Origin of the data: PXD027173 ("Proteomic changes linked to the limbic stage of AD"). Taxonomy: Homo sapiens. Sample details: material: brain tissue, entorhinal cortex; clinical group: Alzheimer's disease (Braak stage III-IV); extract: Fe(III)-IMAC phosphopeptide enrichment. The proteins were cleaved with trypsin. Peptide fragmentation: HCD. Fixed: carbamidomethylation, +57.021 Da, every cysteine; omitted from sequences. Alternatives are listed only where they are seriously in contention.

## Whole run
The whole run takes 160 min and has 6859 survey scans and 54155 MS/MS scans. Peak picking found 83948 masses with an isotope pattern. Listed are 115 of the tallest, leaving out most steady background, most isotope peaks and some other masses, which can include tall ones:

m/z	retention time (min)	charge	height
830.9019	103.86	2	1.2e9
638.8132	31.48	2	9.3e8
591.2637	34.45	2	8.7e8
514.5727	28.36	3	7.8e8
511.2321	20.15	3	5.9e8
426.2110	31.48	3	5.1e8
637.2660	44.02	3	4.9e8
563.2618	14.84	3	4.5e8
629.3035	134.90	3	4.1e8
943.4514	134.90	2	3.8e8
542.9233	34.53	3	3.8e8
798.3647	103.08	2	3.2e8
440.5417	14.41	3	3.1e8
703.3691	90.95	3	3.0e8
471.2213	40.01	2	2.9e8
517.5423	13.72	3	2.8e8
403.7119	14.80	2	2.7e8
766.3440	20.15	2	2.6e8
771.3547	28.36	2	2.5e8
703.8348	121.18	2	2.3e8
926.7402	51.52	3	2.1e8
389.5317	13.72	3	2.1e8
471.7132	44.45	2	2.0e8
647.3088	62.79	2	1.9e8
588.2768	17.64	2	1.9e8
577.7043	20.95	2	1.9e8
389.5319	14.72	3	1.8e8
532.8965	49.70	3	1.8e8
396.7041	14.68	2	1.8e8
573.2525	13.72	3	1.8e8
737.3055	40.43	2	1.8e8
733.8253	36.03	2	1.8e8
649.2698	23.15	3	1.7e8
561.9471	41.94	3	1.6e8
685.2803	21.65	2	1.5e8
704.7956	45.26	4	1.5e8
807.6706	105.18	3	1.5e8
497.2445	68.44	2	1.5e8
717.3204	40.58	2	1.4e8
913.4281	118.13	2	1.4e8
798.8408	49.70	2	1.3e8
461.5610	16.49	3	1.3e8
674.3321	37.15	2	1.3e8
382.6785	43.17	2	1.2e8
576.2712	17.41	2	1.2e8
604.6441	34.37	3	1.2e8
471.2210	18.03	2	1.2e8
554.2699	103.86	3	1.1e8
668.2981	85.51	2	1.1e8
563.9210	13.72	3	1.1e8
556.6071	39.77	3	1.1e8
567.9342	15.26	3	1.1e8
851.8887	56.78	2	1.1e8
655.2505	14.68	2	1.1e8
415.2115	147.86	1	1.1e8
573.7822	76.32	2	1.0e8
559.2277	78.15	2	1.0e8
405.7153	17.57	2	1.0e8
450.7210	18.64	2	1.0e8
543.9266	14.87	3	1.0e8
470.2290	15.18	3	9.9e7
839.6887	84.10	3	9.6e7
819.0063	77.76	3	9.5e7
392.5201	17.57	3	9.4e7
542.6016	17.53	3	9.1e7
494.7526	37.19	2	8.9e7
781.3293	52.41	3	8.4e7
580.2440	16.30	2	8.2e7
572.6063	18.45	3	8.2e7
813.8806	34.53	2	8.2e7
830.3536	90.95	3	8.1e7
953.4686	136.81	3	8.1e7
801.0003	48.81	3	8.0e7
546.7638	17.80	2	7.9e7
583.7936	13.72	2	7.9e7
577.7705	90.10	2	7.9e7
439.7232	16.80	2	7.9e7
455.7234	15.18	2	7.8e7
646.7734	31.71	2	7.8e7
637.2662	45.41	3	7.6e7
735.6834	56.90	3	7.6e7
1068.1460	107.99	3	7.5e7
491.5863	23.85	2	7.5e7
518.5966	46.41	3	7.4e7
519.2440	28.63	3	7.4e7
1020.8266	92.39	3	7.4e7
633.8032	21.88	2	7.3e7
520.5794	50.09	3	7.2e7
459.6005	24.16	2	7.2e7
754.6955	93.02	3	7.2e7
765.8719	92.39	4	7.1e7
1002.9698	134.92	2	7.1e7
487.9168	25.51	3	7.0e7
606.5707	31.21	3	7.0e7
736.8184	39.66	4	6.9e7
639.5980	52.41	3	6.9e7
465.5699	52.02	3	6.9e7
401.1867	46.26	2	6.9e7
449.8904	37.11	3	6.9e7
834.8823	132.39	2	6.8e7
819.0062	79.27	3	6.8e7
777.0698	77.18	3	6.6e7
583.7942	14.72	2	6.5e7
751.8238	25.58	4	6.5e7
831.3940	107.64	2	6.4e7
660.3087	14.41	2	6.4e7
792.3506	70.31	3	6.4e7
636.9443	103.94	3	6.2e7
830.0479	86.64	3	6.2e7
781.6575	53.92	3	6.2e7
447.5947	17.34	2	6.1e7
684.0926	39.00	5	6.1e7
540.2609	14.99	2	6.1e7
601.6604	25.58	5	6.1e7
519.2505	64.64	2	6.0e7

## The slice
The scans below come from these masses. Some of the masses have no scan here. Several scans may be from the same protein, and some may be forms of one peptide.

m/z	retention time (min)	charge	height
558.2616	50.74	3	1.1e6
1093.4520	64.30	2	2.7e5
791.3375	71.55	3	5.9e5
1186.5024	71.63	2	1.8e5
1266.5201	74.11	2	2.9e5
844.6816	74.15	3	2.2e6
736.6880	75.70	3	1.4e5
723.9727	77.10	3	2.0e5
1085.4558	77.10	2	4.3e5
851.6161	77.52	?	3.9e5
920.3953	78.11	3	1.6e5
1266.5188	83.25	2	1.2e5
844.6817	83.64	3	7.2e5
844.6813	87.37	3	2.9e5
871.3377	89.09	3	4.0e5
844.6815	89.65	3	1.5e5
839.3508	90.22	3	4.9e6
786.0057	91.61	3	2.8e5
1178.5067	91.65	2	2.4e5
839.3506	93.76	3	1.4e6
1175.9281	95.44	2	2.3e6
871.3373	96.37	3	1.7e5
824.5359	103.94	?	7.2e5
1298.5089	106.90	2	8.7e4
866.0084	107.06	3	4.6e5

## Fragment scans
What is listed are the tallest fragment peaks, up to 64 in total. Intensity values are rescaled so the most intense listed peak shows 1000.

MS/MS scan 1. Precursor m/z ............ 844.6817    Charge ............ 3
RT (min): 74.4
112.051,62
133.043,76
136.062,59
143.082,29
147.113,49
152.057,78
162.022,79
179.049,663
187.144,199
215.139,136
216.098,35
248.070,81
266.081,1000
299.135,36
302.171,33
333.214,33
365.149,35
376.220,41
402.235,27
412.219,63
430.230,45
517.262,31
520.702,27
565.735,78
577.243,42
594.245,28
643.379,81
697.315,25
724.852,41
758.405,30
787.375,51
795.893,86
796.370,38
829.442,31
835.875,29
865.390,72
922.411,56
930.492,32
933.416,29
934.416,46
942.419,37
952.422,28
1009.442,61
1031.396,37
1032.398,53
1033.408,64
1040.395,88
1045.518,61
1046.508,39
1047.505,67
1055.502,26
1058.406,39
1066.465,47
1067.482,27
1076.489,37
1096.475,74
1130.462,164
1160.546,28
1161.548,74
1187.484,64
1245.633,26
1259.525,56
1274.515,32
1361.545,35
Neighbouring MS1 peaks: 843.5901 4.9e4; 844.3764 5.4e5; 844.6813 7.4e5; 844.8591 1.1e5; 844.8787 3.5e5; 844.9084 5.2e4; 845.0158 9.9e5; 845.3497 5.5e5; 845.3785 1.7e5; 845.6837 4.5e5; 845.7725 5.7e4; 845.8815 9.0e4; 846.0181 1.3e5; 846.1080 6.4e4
Interpreted peaks: 133.043 is imm C(cam), 179.049 is y1, 187.144 is a2, 215.139 is b2, 216.098 is internal SQ, 248.070 is y2-H2O, 266.081 is y2, 302.171 is b3, 365.149 is y3, 402.235 is a4, 412.219 is b4-H2O, 430.230 is b4, 517.262 is b5, 565.735 is y10^2+, 594.245 is y11^2+, 1033.408 is y9, 1040.395 is b10-H2O, 1058.406 is b10, 1066.465 is y10-CH4SO, 1130.462 is y10, 1160.546 is b12-H3PO4, 1187.484 is y11, 1274.515 is y12, 1361.545 is y13
Potential peptides:
#1 TLSQSSES[Phospho]GTLSSGPPGHTM[Oxidation]EVSC	0.45
#2 TLSQSS[Phospho]ESGTLSSGPPGHTM[Oxidation]EVSC	0.40
#3 TLSQSSESGT[Phospho]LSSGPPGHTM[Oxidation]EVSC	0.10
Localization is not certain.
From: Protein NDRG2 (NDRG2, Q9UN36)

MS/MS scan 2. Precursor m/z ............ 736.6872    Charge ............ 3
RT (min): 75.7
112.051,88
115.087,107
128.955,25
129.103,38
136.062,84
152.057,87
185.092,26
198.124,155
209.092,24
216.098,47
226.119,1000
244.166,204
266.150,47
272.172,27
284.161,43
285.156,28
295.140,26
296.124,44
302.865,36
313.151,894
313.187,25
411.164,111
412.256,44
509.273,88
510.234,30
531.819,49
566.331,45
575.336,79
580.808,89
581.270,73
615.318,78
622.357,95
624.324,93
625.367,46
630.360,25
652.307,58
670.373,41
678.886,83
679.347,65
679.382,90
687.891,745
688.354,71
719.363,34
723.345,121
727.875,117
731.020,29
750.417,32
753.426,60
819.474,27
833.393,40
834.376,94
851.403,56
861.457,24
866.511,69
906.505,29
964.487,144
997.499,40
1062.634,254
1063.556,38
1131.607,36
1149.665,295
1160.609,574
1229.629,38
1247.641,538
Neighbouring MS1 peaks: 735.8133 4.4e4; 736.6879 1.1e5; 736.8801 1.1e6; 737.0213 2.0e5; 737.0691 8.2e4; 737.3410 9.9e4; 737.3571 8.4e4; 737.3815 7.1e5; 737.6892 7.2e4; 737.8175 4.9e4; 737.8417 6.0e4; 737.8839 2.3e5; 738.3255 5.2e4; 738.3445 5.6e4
Interpreted peaks: no assignments
Potential peptides: unassigned

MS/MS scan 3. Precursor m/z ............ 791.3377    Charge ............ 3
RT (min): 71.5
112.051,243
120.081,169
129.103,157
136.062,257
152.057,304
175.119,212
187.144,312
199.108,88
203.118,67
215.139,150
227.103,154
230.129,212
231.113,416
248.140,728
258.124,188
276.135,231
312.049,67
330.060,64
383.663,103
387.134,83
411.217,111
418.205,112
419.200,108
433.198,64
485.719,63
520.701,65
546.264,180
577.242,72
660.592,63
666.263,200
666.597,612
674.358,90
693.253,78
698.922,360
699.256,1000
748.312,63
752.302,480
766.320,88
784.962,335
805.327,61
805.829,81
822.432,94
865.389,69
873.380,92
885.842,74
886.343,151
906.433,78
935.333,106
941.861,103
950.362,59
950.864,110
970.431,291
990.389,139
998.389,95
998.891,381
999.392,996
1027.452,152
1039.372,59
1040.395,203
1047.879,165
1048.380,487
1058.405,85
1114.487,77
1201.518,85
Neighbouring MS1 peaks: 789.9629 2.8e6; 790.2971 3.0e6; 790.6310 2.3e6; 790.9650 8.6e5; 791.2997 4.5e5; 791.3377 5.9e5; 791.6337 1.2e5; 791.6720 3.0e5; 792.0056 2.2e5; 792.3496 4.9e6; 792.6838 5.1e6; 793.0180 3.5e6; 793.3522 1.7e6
Interpreted peaks: 187.144 is a2, 215.139 is b2, 485.719 is y9^2+, 873.380 is y8, 906.433 is y9-CH4SO, 970.431 is y9, 1027.452 is y10, 1040.395 is b10-H2O, 1058.405 is b10, 1114.487 is y11, 1201.518 is y12
Potential peptides:
#1 TLS[Phospho]QSSESGTLSSGPPGHTM[Oxidation]EVS	0.45
#2 TLSQS[Phospho]SESGTLSSGPPGHTM[Oxidation]EVS	0.25
#3 TLSQSS[Phospho]ESGTLSSGPPGHTM[Oxidation]EVS	0.15
#4 TLSQSSES[Phospho]GTLSSGPPGHTM[Oxidation]EVS	0.05
Localization is not certain.
From: Protein NDRG2 (NDRG2, Q9UN36)

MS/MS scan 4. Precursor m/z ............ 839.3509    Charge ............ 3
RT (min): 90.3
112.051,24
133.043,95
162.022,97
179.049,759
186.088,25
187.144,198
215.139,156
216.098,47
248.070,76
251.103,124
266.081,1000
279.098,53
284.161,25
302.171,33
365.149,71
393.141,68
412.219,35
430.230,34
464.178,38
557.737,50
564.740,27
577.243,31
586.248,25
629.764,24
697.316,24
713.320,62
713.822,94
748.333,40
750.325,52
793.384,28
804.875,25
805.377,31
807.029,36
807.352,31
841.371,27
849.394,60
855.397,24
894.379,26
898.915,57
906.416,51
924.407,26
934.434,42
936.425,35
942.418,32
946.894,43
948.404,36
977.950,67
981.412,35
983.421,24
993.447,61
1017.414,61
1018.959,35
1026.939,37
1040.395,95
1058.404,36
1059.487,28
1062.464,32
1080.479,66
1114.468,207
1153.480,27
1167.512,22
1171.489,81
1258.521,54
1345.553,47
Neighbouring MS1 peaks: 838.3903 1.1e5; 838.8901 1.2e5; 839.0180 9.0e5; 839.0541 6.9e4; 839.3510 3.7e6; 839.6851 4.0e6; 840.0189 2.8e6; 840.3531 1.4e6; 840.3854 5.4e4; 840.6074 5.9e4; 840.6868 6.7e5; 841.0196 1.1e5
Interpreted peaks: 133.043 is imm C(cam), 179.049 is y1, 187.144 is a2, 215.139 is b2, 216.098 is internal SQ, 248.070 is y2-H2O, 266.081 is y2, 284.161 is b3-H2O, 302.171 is b3, 365.149 is y3, 412.219 is b4-H2O, 430.230 is b4, 557.737 is y10^2+, 577.243 is y11-H2O^2+, 586.248 is y11^2+, 629.764 is y12^2+, 1017.414 is y9, 1040.395 is b10-H2O, 1058.404 is b10, 1114.468 is y10, 1153.480 is b11-H2O, 1171.489 is b11, 1258.521 is b12, 1345.553 is b13
Potential peptides:
#1 TLSQSS[Phospho]ESGTLSSGPPGHTMEVSC	0.35
#2 TLSQSSES[Phospho]GTLSSGPPGHTMEVSC	0.30
#3 TLSQS[Phospho]SESGTLSSGPPGHTMEVSC	0.30
Localization is not certain.
From: Protein NDRG2 (NDRG2, Q9UN36)

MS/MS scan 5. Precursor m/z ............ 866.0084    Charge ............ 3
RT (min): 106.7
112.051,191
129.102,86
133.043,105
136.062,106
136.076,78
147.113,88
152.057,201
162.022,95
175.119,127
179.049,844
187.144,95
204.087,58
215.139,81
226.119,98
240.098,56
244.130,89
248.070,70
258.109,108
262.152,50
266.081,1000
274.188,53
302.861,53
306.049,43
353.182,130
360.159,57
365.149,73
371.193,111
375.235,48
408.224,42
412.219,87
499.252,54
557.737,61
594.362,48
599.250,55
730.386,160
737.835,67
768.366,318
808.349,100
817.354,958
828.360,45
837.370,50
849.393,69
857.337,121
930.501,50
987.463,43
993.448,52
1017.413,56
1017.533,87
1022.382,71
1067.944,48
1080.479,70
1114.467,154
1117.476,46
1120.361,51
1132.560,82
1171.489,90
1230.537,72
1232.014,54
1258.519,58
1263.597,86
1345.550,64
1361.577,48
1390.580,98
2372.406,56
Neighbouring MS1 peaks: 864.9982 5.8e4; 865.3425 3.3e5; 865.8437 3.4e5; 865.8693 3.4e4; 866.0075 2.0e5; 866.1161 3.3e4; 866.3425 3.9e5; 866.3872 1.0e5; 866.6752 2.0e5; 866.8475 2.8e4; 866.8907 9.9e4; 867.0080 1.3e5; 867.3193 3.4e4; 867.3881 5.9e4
Interpreted peaks: 133.043 is imm C(cam), 179.049 is y1, 187.144 is a2, 215.139 is b2, 248.070 is y2-H2O, 266.081 is y2, 360.159 is internal MEV, 365.149 is y3, 412.219 is b4-H3PO4, 499.252 is b5-H3PO4, 557.737 is y10^2+, 1017.413 is y9, 1114.467 is y10, 1120.361 is b10-H2O, 1171.489 is y11, 1258.519 is y12, 1345.550 is y13
Potential peptides:
#1 TLS[Phospho]QSS[Phospho]ESGTLSSGPPGHTMEVSC	0.20
#2 TLS[Phospho]QSSES[Phospho]GTLSSGPPGHTMEVSC	0.20
#3 TLSQS[Phospho]SES[Phospho]GTLSSGPPGHTMEVSC	0.15
#4 TLSQS[Phospho]S[Phospho]ESGTLSSGPPGHTMEVSC	0.10
Localization is not certain.
From: Protein NDRG2 (NDRG2, Q9UN36), if the peptide is right

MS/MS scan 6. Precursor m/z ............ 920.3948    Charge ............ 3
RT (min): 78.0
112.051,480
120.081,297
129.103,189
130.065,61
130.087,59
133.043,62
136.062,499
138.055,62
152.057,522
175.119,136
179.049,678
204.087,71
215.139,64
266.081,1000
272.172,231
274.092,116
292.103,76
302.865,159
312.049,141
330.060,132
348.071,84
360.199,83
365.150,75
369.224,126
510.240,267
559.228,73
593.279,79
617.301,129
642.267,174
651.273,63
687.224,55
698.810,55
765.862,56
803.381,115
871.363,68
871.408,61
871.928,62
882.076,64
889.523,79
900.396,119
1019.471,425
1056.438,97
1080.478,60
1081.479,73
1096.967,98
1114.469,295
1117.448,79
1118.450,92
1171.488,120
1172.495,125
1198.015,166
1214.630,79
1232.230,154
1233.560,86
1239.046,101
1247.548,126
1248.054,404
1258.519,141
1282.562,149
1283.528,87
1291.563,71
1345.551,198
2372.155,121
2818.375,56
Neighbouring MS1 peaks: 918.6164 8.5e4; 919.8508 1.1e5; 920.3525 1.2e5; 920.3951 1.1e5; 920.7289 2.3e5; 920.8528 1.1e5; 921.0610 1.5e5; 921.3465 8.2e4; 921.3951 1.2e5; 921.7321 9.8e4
Interpreted peaks: 133.043 is imm C(cam), 179.049 is y1, 266.081 is y2, 365.150 is y3, 642.267 is b12-H2O^2+, 651.273 is b12^2+, 698.810 is b13-H2O^2+, 1056.438 is b9, 1114.469 is y10, 1171.488 is y11, 1172.495 is y11 M+1, 1198.015 is b23^2+, 1239.046 is b24-NH3^2+, 1247.548 is b24^2+, 1258.519 is y12, 1282.562 is b25-NH3^2+, 1283.528 is b12-H2O, 1345.551 is y13
Potential peptides:
#1 SRTLS[Phospho]QSSESGTLSSGPPGHTMEVSC	0.30
#2 S[Phospho]RTLSQSSESGTLSSGPPGHTMEVSC	0.25
#3 SRTLSQS[Phospho]SESGTLSSGPPGHTMEVSC	0.20
#4 SRTLSQSS[Phospho]ESGTLSSGPPGHTMEVSC	0.10
Localization is not certain.
From: Protein NDRG2 (NDRG2, Q9UN36), if the peptide is right

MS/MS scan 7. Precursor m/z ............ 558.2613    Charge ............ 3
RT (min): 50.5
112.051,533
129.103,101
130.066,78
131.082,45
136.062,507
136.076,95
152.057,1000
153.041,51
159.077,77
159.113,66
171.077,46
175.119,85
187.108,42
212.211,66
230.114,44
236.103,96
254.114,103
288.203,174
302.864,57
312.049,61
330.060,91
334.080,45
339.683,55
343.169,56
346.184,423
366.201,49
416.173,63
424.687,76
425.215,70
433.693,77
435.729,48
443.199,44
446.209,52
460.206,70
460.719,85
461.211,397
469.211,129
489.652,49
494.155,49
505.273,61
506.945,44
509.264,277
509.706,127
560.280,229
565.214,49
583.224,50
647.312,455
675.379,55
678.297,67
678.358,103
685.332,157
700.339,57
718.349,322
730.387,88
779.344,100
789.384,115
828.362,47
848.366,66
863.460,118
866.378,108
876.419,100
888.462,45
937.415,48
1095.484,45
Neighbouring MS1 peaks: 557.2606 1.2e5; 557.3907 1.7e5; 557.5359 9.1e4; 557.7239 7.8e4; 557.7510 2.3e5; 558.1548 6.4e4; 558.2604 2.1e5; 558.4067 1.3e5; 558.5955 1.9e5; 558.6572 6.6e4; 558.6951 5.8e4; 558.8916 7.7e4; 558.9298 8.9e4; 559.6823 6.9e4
Interpreted peaks: 175.119 is y1, 230.114 is internal SAA, 346.184 is y3, 433.693 is b8-H2O^2+, 443.199 is y4-H2O, 461.211 is y4, 469.211 is b9-H2O^2+, 560.280 is y5, 565.214 is b5-H2O, 583.224 is b5, 647.312 is y6, 678.297 is b6-H2O, 700.339 is y7-H2O, 718.349 is y7, 779.344 is b7-H2O, 789.384 is y8, 866.378 is b8-H2O, 876.419 is y9, 937.415 is b9-H2O, 1095.484 is b11-H2O
Potential peptides:
#1 S[Phospho]RTASLTSAASVDGNR	0.45
#2 SRT[Phospho]ASLTSAASVDGNR	0.40
#3 SRTAS[Phospho]LTSAASVDGNR	0.10
Localization is not certain.
From: Protein NDRG2 (NDRG2, Q9UN36)

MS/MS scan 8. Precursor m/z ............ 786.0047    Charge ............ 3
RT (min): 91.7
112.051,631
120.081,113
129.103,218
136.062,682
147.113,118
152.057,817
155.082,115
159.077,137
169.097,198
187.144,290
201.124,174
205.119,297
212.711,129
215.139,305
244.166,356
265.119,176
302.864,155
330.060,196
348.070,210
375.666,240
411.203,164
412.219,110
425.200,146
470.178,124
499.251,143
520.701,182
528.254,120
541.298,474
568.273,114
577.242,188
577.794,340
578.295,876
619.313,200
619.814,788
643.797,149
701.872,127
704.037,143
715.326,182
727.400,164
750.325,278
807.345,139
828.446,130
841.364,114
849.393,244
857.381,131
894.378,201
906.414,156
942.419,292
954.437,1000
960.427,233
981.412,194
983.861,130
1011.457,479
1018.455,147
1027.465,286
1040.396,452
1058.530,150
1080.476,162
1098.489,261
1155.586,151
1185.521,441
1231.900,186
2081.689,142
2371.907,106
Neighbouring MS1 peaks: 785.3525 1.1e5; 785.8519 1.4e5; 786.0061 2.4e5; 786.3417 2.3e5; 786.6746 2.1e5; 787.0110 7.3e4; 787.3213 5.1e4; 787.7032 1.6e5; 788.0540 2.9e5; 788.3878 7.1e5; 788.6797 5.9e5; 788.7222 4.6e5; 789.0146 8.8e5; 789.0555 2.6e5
Interpreted peaks: 187.144 is a2, 205.119 is y2, 215.139 is b2, 412.219 is b4-H3PO4, 499.251 is b5-H3PO4, 715.326 is b7-H3PO4, 857.381 is y8, 954.437 is y9, 960.427 is b10-H3PO4, 1011.457 is y10, 1027.465 is b21-H3PO4^2+, 1040.396 is b10-H2O, 1080.476 is y11-H2O, 1098.489 is y11, 1185.521 is y12
Potential peptides:
#1 TLS[Phospho]QSSESGTLSSGPPGHTMEVS	0.40
#2 TLSQS[Phospho]SESGTLSSGPPGHTMEVS	0.30
#3 TLSQSS[Phospho]ESGTLSSGPPGHTMEVS	0.20
#4 TLSQSSES[Phospho]GTLSSGPPGHTMEVS	0.10
Localization is not certain.
From: Protein NDRG2 (NDRG2, Q9UN36)

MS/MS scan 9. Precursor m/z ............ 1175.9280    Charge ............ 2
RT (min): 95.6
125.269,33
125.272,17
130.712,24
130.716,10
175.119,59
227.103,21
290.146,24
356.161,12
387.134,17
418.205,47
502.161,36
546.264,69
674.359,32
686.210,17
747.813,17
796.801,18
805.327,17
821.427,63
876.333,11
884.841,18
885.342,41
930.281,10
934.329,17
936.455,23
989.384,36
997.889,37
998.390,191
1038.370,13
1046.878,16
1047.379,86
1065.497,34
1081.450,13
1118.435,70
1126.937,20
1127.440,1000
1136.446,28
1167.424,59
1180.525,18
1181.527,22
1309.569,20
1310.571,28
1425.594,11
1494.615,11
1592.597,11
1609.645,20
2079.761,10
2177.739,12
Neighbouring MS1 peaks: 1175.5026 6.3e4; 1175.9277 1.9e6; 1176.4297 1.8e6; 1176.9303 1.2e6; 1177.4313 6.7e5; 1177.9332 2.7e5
Interpreted peaks: no assignments
Potential peptides: not identified

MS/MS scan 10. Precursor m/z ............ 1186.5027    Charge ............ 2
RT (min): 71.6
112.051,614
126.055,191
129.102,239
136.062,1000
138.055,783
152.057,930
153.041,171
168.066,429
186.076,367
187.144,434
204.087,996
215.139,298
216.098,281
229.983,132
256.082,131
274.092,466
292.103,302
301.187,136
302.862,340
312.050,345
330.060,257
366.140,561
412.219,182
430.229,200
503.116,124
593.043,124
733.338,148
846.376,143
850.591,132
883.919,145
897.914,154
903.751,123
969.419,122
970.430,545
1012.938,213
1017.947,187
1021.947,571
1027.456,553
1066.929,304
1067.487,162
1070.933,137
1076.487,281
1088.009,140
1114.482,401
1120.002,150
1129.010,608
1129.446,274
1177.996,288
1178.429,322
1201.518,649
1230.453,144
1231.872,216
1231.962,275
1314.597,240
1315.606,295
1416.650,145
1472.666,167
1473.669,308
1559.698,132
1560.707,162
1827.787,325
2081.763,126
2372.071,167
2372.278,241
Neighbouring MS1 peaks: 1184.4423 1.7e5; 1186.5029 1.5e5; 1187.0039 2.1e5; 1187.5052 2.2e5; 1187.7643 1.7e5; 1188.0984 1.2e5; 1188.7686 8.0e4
Interpreted peaks: 187.144 is a2, 215.139 is b2, 412.219 is b4-H2O, 430.229 is b4, 970.430 is y9, 1027.456 is y10, 1114.482 is y11, 1177.996 is prec-NH3^2+, 1201.518 is y12, 1314.597 is y13, 1315.606 is y13 M+1, 1472.666 is y15, 1559.698 is y16, 1560.707 is y16 M+1
Potential peptides:
#1 TLSQS[Phospho]SESGTLSSGPPGHTM[Oxidation]EVS	0.45
#2 TLSQSS[Phospho]ESGTLSSGPPGHTM[Oxidation]EVS	0.20
#3 TLSQS[Phospho]SESGTLSSGPP[Oxidation]GHTMEVS	0.10
#4 TLSQSSES[Phospho]GTLSSGPPGHTM[Oxidation]EVS	0.10
Localization is not certain.
From: Protein NDRG2 (NDRG2, Q9UN36)

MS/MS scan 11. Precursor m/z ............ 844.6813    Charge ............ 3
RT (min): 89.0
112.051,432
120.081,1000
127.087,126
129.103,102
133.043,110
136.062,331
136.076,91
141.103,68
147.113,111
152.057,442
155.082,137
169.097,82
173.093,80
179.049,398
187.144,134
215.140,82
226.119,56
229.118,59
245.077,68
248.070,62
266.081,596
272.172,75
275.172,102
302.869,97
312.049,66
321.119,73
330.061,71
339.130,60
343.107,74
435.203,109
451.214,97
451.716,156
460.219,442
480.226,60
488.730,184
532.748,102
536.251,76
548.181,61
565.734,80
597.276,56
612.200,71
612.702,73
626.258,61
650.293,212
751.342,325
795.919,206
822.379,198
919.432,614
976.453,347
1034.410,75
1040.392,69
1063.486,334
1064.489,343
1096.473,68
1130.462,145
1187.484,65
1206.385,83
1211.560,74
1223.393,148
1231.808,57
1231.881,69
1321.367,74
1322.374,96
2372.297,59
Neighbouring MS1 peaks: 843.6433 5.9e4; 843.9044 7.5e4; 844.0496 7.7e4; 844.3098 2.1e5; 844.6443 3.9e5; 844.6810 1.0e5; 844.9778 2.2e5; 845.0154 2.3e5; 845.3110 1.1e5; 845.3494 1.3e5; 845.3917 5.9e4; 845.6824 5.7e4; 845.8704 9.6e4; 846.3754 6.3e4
Interpreted peaks: 133.043 is imm C(cam), 179.049 is y1, 187.144 is a2, 215.140 is b2, 248.070 is y2-H2O, 266.081 is y2, 565.734 is y10^2+, 1040.392 is b10-H2O, 1130.462 is y10, 1187.484 is y11
Potential peptides:
#1 TLS[Phospho]QSSESGTLSSGPPGHTM[Oxidation]EVSC	0.20
#2 TLSQS[Phospho]SESGTLSSGPPGHTM[Oxidation]EVSC	0.15
#3 TLSQSS[Phospho]ESGTLSSGPPGHTM[Oxidation]EVSC	0.10
#4 TLSQSSES[Phospho]GTLSSGPPGHTM[Oxidation]EVSC	0.05
Localization is not certain.
From: Protein NDRG2 (NDRG2, Q9UN36), if the peptide is right

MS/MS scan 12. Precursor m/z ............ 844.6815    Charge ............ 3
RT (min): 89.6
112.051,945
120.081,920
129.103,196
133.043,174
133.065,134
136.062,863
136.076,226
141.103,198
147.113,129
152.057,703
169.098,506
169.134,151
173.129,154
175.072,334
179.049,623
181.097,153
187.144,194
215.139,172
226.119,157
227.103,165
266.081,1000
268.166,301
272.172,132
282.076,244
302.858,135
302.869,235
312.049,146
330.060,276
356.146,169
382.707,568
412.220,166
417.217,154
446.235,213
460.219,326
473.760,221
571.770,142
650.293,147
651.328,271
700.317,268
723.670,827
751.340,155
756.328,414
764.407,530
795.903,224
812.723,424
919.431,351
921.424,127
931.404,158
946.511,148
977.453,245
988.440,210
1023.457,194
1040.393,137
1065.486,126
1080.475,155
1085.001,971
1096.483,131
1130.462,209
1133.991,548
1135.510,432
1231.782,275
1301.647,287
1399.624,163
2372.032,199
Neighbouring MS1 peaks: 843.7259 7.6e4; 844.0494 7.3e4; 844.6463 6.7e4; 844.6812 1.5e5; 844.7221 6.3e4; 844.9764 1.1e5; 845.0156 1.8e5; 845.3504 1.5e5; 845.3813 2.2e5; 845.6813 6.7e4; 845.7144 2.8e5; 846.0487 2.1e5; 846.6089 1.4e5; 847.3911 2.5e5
Interpreted peaks: 133.043 is imm C(cam), 179.049 is y1, 187.144 is a2, 215.139 is b2, 266.081 is y2, 412.220 is b4-H3PO4, 1040.393 is b10-H2O, 1085.001 is b22-H3PO4^2+, 1130.462 is y10, 1133.991 is b22^2+
Potential peptides:
#1 TLS[Phospho]QSSESGTLSSGPPGHTM[Oxidation]EVSC	0.15
#2 TLSQSS[Phospho]ESGTLSSGPPGHTM[Oxidation]EVSC	0.10
#3 TLSQSSES[Phospho]GTLSSGPPGHTM[Oxidation]EVSC	0.10
#4 TLSQS[Phospho]SESGTLSSGPPGHTM[Oxidation]EVSC	0.05
Localization is not certain.
From: Protein NDRG2 (NDRG2, Q9UN36), if the peptide is right

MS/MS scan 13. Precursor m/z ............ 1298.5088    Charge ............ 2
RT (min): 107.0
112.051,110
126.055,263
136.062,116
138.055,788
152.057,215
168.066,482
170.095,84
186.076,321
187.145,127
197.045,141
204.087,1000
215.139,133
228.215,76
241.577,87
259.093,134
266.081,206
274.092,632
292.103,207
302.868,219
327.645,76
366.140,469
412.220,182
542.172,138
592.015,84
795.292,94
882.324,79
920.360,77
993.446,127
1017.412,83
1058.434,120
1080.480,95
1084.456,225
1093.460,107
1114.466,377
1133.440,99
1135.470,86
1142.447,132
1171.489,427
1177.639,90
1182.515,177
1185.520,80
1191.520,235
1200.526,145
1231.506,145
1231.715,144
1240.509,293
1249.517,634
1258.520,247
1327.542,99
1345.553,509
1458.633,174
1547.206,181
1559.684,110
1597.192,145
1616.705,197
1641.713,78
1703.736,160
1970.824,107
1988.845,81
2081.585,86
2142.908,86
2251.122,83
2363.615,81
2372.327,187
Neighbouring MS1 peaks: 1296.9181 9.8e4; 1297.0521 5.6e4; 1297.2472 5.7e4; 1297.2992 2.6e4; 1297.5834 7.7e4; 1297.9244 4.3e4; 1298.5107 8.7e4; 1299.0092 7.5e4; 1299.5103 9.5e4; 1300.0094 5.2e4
Interpreted peaks: 187.145 is a2, 215.139 is b2, 266.081 is y2, 412.220 is b4-H3PO4, 795.292 is b7-H3PO4, 882.324 is b8-H3PO4, 920.360 is y8, 1017.412 is y9, 1114.466 is y10, 1142.447 is y22-H3PO4^2+, 1171.489 is y11, 1240.509 is b12-H3PO4, 1249.517 is prec-H3PO4^2+, 1258.520 is y12, 1327.542 is b13-H3PO4, 1345.553 is y13, 1458.633 is y14, 1559.684 is y15, 1616.705 is y16, 1703.736 is y17, 1988.845 is y20-H3PO4
Potential peptides:
#1 TLS[Phospho]QS[Phospho]SESGTLSSGPPGHTMEVSC	0.50
#2 TLS[Phospho]QSS[Phospho]ESGTLSSGPPGHTMEVSC	0.30
#3 TLSQS[Phospho]S[Phospho]ESGTLSSGPPGHTMEVSC	0.10
Localization is not certain.
From: Protein NDRG2 (NDRG2, Q9UN36)

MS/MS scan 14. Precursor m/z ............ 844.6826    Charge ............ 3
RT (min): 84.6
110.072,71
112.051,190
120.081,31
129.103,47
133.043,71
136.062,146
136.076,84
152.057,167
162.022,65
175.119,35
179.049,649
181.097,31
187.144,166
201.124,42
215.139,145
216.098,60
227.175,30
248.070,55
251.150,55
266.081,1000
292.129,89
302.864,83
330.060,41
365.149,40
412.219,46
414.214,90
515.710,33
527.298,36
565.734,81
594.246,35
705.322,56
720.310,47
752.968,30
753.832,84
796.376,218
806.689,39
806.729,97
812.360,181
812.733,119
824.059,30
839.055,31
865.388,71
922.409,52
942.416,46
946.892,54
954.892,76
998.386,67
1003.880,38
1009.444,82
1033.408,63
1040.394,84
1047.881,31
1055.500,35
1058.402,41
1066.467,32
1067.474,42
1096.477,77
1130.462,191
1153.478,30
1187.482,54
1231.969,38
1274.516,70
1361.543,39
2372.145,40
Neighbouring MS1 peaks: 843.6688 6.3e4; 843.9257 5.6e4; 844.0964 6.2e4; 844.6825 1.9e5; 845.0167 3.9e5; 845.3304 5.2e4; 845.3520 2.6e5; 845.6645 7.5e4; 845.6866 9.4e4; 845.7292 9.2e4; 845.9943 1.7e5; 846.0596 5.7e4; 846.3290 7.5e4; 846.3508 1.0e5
Interpreted peaks: 110.072 is imm H, 133.043 is imm C(cam), 179.049 is y1, 187.144 is a2, 201.124 is internal LS, 215.139 is b2, 216.098 is internal QS, 248.070 is y2-H2O, 266.081 is y2, 365.149 is y3, 412.219 is b4-H3PO4, 565.734 is y10^2+, 594.246 is y11^2+, 1033.408 is y9, 1040.394 is b10-H2O, 1058.402 is b10, 1066.467 is y10-CH4SO, 1067.474 is y10-CH4SO M+1, 1130.462 is y10, 1153.478 is b11-H2O, 1187.482 is y11, 1274.516 is y12, 1361.543 is y13
Potential peptides:
#1 TLS[Phospho]QSSESGTLSSGPPGHTM[Oxidation]EVSC	0.25
#2 TLSQSSES[Phospho]GTLSSGPPGHTM[Oxidation]EVSC	0.20
#3 TLSQSS[Phospho]ESGTLSSGPPGHTM[Oxidation]EVSC	0.20
#4 TLSQS[Phospho]SESGTLSSGPPGHTM[Oxidation]EVSC	0.20
Localization is not certain.
From: Protein NDRG2 (NDRG2, Q9UN36)

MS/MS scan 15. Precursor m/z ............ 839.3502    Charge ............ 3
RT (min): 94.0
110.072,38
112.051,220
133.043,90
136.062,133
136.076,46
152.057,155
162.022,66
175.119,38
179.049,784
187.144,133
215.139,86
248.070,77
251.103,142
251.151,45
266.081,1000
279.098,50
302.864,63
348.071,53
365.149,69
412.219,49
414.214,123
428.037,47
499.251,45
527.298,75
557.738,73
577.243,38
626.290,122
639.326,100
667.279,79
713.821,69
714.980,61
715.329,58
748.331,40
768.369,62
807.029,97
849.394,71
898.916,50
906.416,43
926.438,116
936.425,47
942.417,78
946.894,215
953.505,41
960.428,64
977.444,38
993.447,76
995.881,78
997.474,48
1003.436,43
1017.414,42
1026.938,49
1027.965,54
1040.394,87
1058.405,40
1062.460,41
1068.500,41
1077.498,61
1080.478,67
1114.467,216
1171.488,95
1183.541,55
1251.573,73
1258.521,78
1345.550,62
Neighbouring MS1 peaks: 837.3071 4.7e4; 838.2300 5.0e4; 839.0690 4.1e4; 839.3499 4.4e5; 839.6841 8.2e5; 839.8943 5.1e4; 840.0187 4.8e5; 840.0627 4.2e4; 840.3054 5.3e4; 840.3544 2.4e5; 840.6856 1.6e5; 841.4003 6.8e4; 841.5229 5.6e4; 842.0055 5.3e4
Interpreted peaks: 110.072 is imm H, 133.043 is imm C(cam), 179.049 is y1, 187.144 is a2, 215.139 is b2, 248.070 is y2-H2O, 266.081 is y2, 365.149 is y3, 412.219 is b4-H3PO4, 499.251 is b5-H3PO4, 557.738 is y10^2+, 577.243 is y11-H2O^2+, 715.329 is b7-H3PO4, 1017.414 is y9, 1040.394 is b10-H2O, 1058.405 is b10, 1114.467 is y10, 1171.488 is b11, 1258.521 is b12, 1345.550 is b13
Potential peptides:
#1 TLS[Phospho]QSSESGTLSSGPPGHTMEVSC	0.45
#2 TLSQS[Phospho]SESGTLSSGPPGHTMEVSC	0.25
#3 TLSQSS[Phospho]ESGTLSSGPPGHTMEVSC	0.15
#4 TLSQSSES[Phospho]GTLSSGPPGHTMEVSC	0.10
Localization is not certain.
From: Protein NDRG2 (NDRG2, Q9UN36)

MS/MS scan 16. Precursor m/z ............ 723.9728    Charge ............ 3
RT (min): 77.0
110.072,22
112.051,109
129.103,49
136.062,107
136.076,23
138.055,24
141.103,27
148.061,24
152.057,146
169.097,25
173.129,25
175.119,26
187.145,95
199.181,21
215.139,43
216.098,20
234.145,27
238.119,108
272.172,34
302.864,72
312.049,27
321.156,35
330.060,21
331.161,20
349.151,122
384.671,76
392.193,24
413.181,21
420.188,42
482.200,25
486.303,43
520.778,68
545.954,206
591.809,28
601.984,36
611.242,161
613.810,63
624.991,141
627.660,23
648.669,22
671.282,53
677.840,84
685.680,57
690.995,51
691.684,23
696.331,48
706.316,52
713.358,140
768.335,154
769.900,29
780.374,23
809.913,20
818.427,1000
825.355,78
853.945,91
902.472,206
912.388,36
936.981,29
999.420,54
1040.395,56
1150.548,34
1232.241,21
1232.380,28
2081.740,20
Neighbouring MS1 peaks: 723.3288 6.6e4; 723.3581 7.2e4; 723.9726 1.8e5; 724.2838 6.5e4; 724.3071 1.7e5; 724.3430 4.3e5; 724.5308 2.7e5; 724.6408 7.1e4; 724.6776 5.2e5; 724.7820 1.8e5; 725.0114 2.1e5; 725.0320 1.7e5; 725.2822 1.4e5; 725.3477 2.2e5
Interpreted peaks: 110.072 is imm H, 148.061 is y1, 187.145 is a2, 215.139 is b2, 384.671 is y7^2+, 413.181 is y8^2+, 671.282 is y6, 768.335 is y7, 825.355 is y8, 912.388 is y9, 999.420 is y10, 1040.395 is b10-H2O
Potential peptides:
#1 TLSQSSES[Phospho]GTLSSGPPGHTME	0.25
#2 TLSQSS[Phospho]ESGTLSSGPPGHTME	0.20
#3 TLSQS[Phospho]SESGTLSSGPPGHTME	0.20
#4 TLS[Phospho]QSSESGTLSSGPPGHTME	0.15
Localization is not certain.
From: Protein NDRG2 (NDRG2, Q9UN36), if the peptide is right

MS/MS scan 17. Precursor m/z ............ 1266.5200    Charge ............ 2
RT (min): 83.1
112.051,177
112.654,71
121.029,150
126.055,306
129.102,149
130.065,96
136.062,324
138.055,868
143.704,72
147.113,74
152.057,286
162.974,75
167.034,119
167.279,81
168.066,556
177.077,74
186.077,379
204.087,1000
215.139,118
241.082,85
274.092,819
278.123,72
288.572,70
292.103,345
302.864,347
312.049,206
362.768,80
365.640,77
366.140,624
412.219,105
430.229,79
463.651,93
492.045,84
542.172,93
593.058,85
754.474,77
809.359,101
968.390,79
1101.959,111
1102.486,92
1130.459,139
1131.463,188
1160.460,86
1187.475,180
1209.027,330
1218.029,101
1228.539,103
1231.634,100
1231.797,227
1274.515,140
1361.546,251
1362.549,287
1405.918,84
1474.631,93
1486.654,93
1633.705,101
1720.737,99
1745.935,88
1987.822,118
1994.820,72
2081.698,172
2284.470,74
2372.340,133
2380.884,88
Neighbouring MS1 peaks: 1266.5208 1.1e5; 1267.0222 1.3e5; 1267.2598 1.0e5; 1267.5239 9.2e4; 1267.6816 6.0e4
Interpreted peaks: 215.139 is b2, 412.219 is b4-H2O, 430.229 is b4, 1130.459 is y10, 1131.463 is y10 M+1, 1187.475 is y11, 1274.515 is y12, 1361.546 is y13, 1362.549 is y13 M+1, 1474.631 is y14
Potential peptides:
#1 TLSQSSES[Phospho]GTLSSGPPGHTM[Oxidation]EVSC	0.30
#2 TLSQSSESGT[Phospho]LSSGPPGHTM[Oxidation]EVSC	0.25
#3 TLSQS[Phospho]SESGTLSSGPPGHTM[Oxidation]EVSC	0.15
#4 TLSQSS[Phospho]ESGTLSSGPPGHTM[Oxidation]EVSC	0.15
Localization is not certain.
From: Protein NDRG2 (NDRG2, Q9UN36)

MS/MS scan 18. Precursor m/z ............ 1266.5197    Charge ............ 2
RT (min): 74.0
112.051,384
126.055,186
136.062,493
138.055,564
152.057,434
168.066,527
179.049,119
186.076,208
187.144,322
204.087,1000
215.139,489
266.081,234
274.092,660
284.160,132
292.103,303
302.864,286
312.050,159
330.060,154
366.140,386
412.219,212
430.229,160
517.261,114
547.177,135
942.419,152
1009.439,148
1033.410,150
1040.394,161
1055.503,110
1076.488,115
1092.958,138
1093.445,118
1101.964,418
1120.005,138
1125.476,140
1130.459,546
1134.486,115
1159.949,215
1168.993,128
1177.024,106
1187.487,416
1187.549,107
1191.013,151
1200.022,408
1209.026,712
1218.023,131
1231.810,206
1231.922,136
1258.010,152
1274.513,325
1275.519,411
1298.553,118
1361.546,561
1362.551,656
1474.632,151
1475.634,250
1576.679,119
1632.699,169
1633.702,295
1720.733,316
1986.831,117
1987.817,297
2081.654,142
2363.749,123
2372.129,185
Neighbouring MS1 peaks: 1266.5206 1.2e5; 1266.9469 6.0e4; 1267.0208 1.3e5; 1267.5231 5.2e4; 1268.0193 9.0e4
Interpreted peaks: 179.049 is y1, 187.144 is a2, 215.139 is b2, 266.081 is y2, 284.160 is b3-H2O, 412.219 is b4-H2O, 430.229 is b4, 517.261 is b5, 1033.410 is y9, 1040.394 is b10-H2O, 1125.476 is b22-NH3^2+, 1130.459 is y10, 1168.993 is b23-NH3^2+, 1187.487 is y11, 1258.010 is prec-NH3^2+, 1274.513 is y12, 1275.519 is y12 M+1, 1361.546 is y13, 1362.551 is y13 M+1, 1474.632 is y14, 1475.634 is y14 M+1, 1632.699 is y16, 1633.702 is y16 M+1
Potential peptides:
#1 TLSQSS[Phospho]ESGTLSSGPPGHTM[Oxidation]EVSC	0.55
#2 TLSQSSES[Phospho]GTLSSGPPGHTM[Oxidation]EVSC	0.40
Localization is not certain.
From: Protein NDRG2 (NDRG2, Q9UN36)

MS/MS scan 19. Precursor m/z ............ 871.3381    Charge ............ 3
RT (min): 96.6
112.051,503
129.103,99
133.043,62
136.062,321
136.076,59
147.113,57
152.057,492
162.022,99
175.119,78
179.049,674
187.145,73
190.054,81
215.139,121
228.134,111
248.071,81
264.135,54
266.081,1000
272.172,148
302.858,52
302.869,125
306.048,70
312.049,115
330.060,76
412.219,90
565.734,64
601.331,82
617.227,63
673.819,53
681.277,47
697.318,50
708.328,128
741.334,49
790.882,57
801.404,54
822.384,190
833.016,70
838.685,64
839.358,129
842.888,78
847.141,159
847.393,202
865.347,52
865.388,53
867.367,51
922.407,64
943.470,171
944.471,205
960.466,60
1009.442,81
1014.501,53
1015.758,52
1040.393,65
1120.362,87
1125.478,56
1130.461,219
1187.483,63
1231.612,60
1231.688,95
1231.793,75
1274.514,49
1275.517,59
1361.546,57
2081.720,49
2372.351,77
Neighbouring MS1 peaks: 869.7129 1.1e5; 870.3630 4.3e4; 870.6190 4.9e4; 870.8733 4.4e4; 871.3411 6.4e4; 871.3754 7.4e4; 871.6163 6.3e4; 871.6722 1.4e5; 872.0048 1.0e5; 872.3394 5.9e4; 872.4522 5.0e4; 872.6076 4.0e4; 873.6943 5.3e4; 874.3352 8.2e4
Interpreted peaks: 133.043 is imm C(cam), 179.049 is y1, 187.145 is a2, 215.139 is b2, 248.071 is y2-H2O, 266.081 is y2, 412.219 is b4-H3PO4, 565.734 is y10^2+, 681.277 is y13^2+, 838.685 is prec-H3PO4^3+, 1040.393 is b10-H3PO4, 1120.362 is b10-H2O, 1130.461 is y10, 1187.483 is y11, 1274.514 is y12, 1275.517 is y12 M+1, 1361.546 is y13
Potential peptides:
#1 TLS[Phospho]QS[Phospho]SESGTLSSGPPGHTM[Oxidation]EVSC	0.15
#2 TLS[Phospho]QSS[Phospho]ESGTLSSGPPGHTM[Oxidation]EVSC	0.15
#3 TLS[Phospho]QSSES[Phospho]GTLSSGPPGHTM[Oxidation]EVSC	0.15
#4 TLSQS[Phospho]SES[Phospho]GTLSSGPPGHTM[Oxidation]EVSC	0.10
Localization is not certain.
From: Protein NDRG2 (NDRG2, Q9UN36), if the peptide is right

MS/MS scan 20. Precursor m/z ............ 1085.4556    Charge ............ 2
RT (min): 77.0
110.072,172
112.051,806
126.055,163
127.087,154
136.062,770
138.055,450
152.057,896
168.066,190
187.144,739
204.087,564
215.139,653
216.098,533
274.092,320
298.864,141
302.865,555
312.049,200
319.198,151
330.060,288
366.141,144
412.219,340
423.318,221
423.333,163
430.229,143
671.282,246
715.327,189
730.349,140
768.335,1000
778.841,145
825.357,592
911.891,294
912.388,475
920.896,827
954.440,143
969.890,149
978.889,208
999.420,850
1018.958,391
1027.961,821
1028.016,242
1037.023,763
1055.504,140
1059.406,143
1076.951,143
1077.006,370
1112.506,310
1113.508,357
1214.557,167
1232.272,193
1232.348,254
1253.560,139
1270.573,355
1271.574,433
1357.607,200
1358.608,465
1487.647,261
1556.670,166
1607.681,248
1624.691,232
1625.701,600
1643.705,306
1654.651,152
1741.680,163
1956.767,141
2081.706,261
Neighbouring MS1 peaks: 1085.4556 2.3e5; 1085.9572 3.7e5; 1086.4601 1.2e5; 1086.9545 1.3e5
Interpreted peaks: 110.072 is imm H, 187.144 is a2, 215.139 is b2, 412.219 is b4-H2O, 430.229 is b4, 671.282 is y6, 715.327 is b7-H3PO4, 768.335 is y7, 825.357 is y8, 912.388 is y9, 999.420 is y10, 1076.951 is prec-NH3^2+, 1112.506 is y11, 1113.508 is y11 M+1, 1270.573 is y13, 1271.574 is y13 M+1, 1357.607 is y14
Potential peptides:
#1 TLSQS[Phospho]SESGTLSSGPPGHTME	0.50
#2 TLSQSS[Phospho]ESGTLSSGPPGHTME	0.45
Localization is not certain.
From: Protein NDRG2 (NDRG2, Q9UN36)

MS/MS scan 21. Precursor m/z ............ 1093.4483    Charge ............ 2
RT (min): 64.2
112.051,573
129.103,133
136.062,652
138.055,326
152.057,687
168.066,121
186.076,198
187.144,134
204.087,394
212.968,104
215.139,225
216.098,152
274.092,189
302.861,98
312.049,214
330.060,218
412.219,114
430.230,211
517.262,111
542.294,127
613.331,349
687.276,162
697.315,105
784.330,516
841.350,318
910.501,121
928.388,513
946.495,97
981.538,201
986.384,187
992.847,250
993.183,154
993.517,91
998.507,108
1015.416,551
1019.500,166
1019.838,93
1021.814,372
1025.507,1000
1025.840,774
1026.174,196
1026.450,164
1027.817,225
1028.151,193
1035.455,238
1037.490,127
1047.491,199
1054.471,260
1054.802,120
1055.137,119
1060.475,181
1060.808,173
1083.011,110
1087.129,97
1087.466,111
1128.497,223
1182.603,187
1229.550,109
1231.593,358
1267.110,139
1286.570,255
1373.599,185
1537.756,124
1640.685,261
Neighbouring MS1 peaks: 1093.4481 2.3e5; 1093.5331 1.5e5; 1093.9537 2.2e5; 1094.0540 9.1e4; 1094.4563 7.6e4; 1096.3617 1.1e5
Interpreted peaks: 187.144 is a2, 215.139 is b2, 412.219 is b4-H2O, 430.230 is b4, 517.262 is b5, 687.276 is y6, 784.330 is y7, 841.350 is y8, 928.388 is y9, 986.384 is y19^2+, 1015.416 is y10, 1128.497 is y11, 1229.550 is y12, 1286.570 is y13, 1373.599 is y14
Potential peptides:
#1 TLSQSS[Phospho]ESGTLSSGPPGHTM[Oxidation]E	0.70
#2 TLSQSS[Phospho]ESGTLSSGPP[Oxidation]GHTME	0.20
#3 TLSQS[Phospho]SESGTLSSGPPGHTM[Oxidation]E	0.05
Localization is not certain.
From: Protein NDRG2 (NDRG2, Q9UN36)

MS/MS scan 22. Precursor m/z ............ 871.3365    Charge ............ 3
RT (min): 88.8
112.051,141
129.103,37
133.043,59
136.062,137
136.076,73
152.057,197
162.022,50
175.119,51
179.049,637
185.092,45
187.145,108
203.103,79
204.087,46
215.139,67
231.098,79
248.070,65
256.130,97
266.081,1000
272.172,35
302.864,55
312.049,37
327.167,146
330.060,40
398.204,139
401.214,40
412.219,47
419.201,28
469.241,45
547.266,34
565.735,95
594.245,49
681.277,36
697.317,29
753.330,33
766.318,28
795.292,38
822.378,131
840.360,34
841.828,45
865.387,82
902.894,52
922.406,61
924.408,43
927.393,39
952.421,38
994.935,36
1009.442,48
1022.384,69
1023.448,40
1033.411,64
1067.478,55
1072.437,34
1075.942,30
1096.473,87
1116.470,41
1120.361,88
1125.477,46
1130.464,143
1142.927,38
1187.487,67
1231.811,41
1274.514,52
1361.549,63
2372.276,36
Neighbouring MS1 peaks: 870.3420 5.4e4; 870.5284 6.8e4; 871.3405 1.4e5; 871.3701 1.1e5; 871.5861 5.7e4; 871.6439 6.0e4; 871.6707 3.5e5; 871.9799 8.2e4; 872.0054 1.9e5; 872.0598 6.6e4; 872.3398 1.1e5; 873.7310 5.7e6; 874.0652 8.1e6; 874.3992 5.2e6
Interpreted peaks: 133.043 is imm C(cam), 179.049 is y1, 187.145 is a2, 215.139 is b2, 248.070 is y2-H2O, 266.081 is y2, 412.219 is b4-H3PO4, 565.735 is y10^2+, 594.245 is y11^2+, 681.277 is y13^2+, 795.292 is b7-H3PO4, 1033.411 is y9, 1120.361 is b10-H2O, 1130.464 is y10, 1187.487 is y11, 1274.514 is y12, 1361.549 is y13
Potential peptides:
#1 TLS[Phospho]QSS[Phospho]ESGTLSSGPPGHTM[Oxidation]EVSC	0.25
#2 TLS[Phospho]QS[Phospho]SESGTLSSGPPGHTM[Oxidation]EVSC	0.20
#3 TLS[Phospho]QSSES[Phospho]GTLSSGPPGHTM[Oxidation]EVSC	0.10
#4 TLSQS[Phospho]S[Phospho]ESGTLSSGPPGHTM[Oxidation]EVSC	0.10
Localization is not certain.
From: Protein NDRG2 (NDRG2, Q9UN36), if the peptide is right

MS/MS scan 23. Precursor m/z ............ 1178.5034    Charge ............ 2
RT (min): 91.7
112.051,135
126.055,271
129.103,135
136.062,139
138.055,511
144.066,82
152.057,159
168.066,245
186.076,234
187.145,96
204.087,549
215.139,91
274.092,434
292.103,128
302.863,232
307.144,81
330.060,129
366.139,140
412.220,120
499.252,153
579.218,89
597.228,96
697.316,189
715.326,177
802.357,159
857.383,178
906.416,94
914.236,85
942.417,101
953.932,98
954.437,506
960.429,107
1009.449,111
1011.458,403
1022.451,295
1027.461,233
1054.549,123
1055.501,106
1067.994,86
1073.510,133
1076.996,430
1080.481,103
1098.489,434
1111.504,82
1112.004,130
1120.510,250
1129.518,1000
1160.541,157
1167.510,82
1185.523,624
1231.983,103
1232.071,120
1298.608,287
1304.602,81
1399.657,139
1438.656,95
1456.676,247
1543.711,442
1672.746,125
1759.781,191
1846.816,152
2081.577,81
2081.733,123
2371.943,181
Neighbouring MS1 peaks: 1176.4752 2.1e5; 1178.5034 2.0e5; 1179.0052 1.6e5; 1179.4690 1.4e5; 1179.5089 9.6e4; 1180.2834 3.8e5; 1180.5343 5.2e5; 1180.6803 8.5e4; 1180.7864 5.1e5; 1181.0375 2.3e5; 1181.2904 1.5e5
Interpreted peaks: 187.145 is a2, 215.139 is b2, 412.220 is b4-H3PO4, 499.252 is b5-H3PO4, 579.218 is b5-H2O, 597.228 is b5, 715.326 is b7-H3PO4, 802.357 is b8-H3PO4, 857.383 is y8, 954.437 is y9, 960.429 is b10-H3PO4, 1011.458 is y10, 1022.451 is y21-H3PO4^2+, 1027.461 is b21-H3PO4^2+, 1073.510 is b11-H3PO4, 1076.996 is b22-H3PO4^2+, 1080.481 is y11-H2O, 1098.489 is y11, 1129.518 is prec-H3PO4^2+, 1160.541 is b12-H3PO4, 1167.510 is y12-H2O, 1185.523 is y12, 1298.608 is y13, 1304.602 is b14-H3PO4, 1399.657 is y14, 1438.656 is y15-H2O, 1456.676 is y15, 1543.711 is y16, 1672.746 is y17, 1759.781 is y18, 1846.816 is y19
Potential peptides:
#1 TLS[Phospho]QSSESGTLSSGPPGHTMEVS	0.98
From: Protein NDRG2 (NDRG2, Q9UN36)

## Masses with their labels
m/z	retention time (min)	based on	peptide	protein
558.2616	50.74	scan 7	S[Phospho]RTASLTSAASVDGNR (site uncertain)	NDRG2
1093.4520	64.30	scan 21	TLSQSS[Phospho]ESGTLSSGPPGHTM[Oxidation]E (site uncertain)	NDRG2
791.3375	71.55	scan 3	TLS[Phospho]QSSESGTLSSGPPGHTM[Oxidation]EVS (site uncertain)	NDRG2
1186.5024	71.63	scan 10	TLSQS[Phospho]SESGTLSSGPPGHTM[Oxidation]EVS (site uncertain)	NDRG2
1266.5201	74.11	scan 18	TLSQSS[Phospho]ESGTLSSGPPGHTM[Oxidation]EVSC (site uncertain)	NDRG2
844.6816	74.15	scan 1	TLSQSSES[Phospho]GTLSSGPPGHTM[Oxidation]EVSC (site uncertain)	NDRG2
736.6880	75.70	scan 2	no label	-
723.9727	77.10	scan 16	TLSQSSES[Phospho]GTLSSGPPGHTME (only a guess)	NDRG2, if the peptide is right
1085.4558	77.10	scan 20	TLSQS[Phospho]SESGTLSSGPPGHTME (site uncertain)	NDRG2
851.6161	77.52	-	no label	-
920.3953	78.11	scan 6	SRTLS[Phospho]QSSESGTLSSGPPGHTMEVSC (only a guess)	NDRG2, if the peptide is right
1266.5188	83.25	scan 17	TLSQSSES[Phospho]GTLSSGPPGHTM[Oxidation]EVSC (site uncertain)	NDRG2
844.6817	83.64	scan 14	TLS[Phospho]QSSESGTLSSGPPGHTM[Oxidation]EVSC (site uncertain)	NDRG2
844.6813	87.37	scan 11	TLS[Phospho]QSSESGTLSSGPPGHTM[Oxidation]EVSC (only a guess)	NDRG2, if the peptide is right
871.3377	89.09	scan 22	TLS[Phospho]QSS[Phospho]ESGTLSSGPPGHTM[Oxidation]EVSC (only a guess)	NDRG2, if the peptide is right
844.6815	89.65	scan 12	TLS[Phospho]QSSESGTLSSGPPGHTM[Oxidation]EVSC (only a guess)	NDRG2, if the peptide is right
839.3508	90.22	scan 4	TLSQSS[Phospho]ESGTLSSGPPGHTMEVSC (site uncertain)	NDRG2
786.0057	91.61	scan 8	TLS[Phospho]QSSESGTLSSGPPGHTMEVS (site uncertain)	NDRG2
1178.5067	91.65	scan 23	TLS[Phospho]QSSESGTLSSGPPGHTMEVS	NDRG2
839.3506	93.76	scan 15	TLS[Phospho]QSSESGTLSSGPPGHTMEVSC (site uncertain)	NDRG2
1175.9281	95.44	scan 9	no label	-
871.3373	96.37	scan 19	TLS[Phospho]QS[Phospho]SESGTLSSGPPGHTM[Oxidation]EVSC (only a guess)	NDRG2, if the peptide is right
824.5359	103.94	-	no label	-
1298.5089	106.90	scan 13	TLS[Phospho]QS[Phospho]SESGTLSSGPPGHTMEVSC (site uncertain)	NDRG2
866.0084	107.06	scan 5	TLS[Phospho]QSS[Phospho]ESGTLSSGPPGHTMEVSC (only a guess)	NDRG2, if the peptide is right

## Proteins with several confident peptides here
- Scans 1, 3, 4, 7, 8, 10, 13, 14, 15, 17, 18, 20, 21 and 23: 4 peptides of Protein NDRG2 (NDRG2, Q9UN36). These scans cover residues 328-343 and 348-371 of its 371 residues. Scans 5, 6, 11, 12, 16, 19 and 22 may belong here too.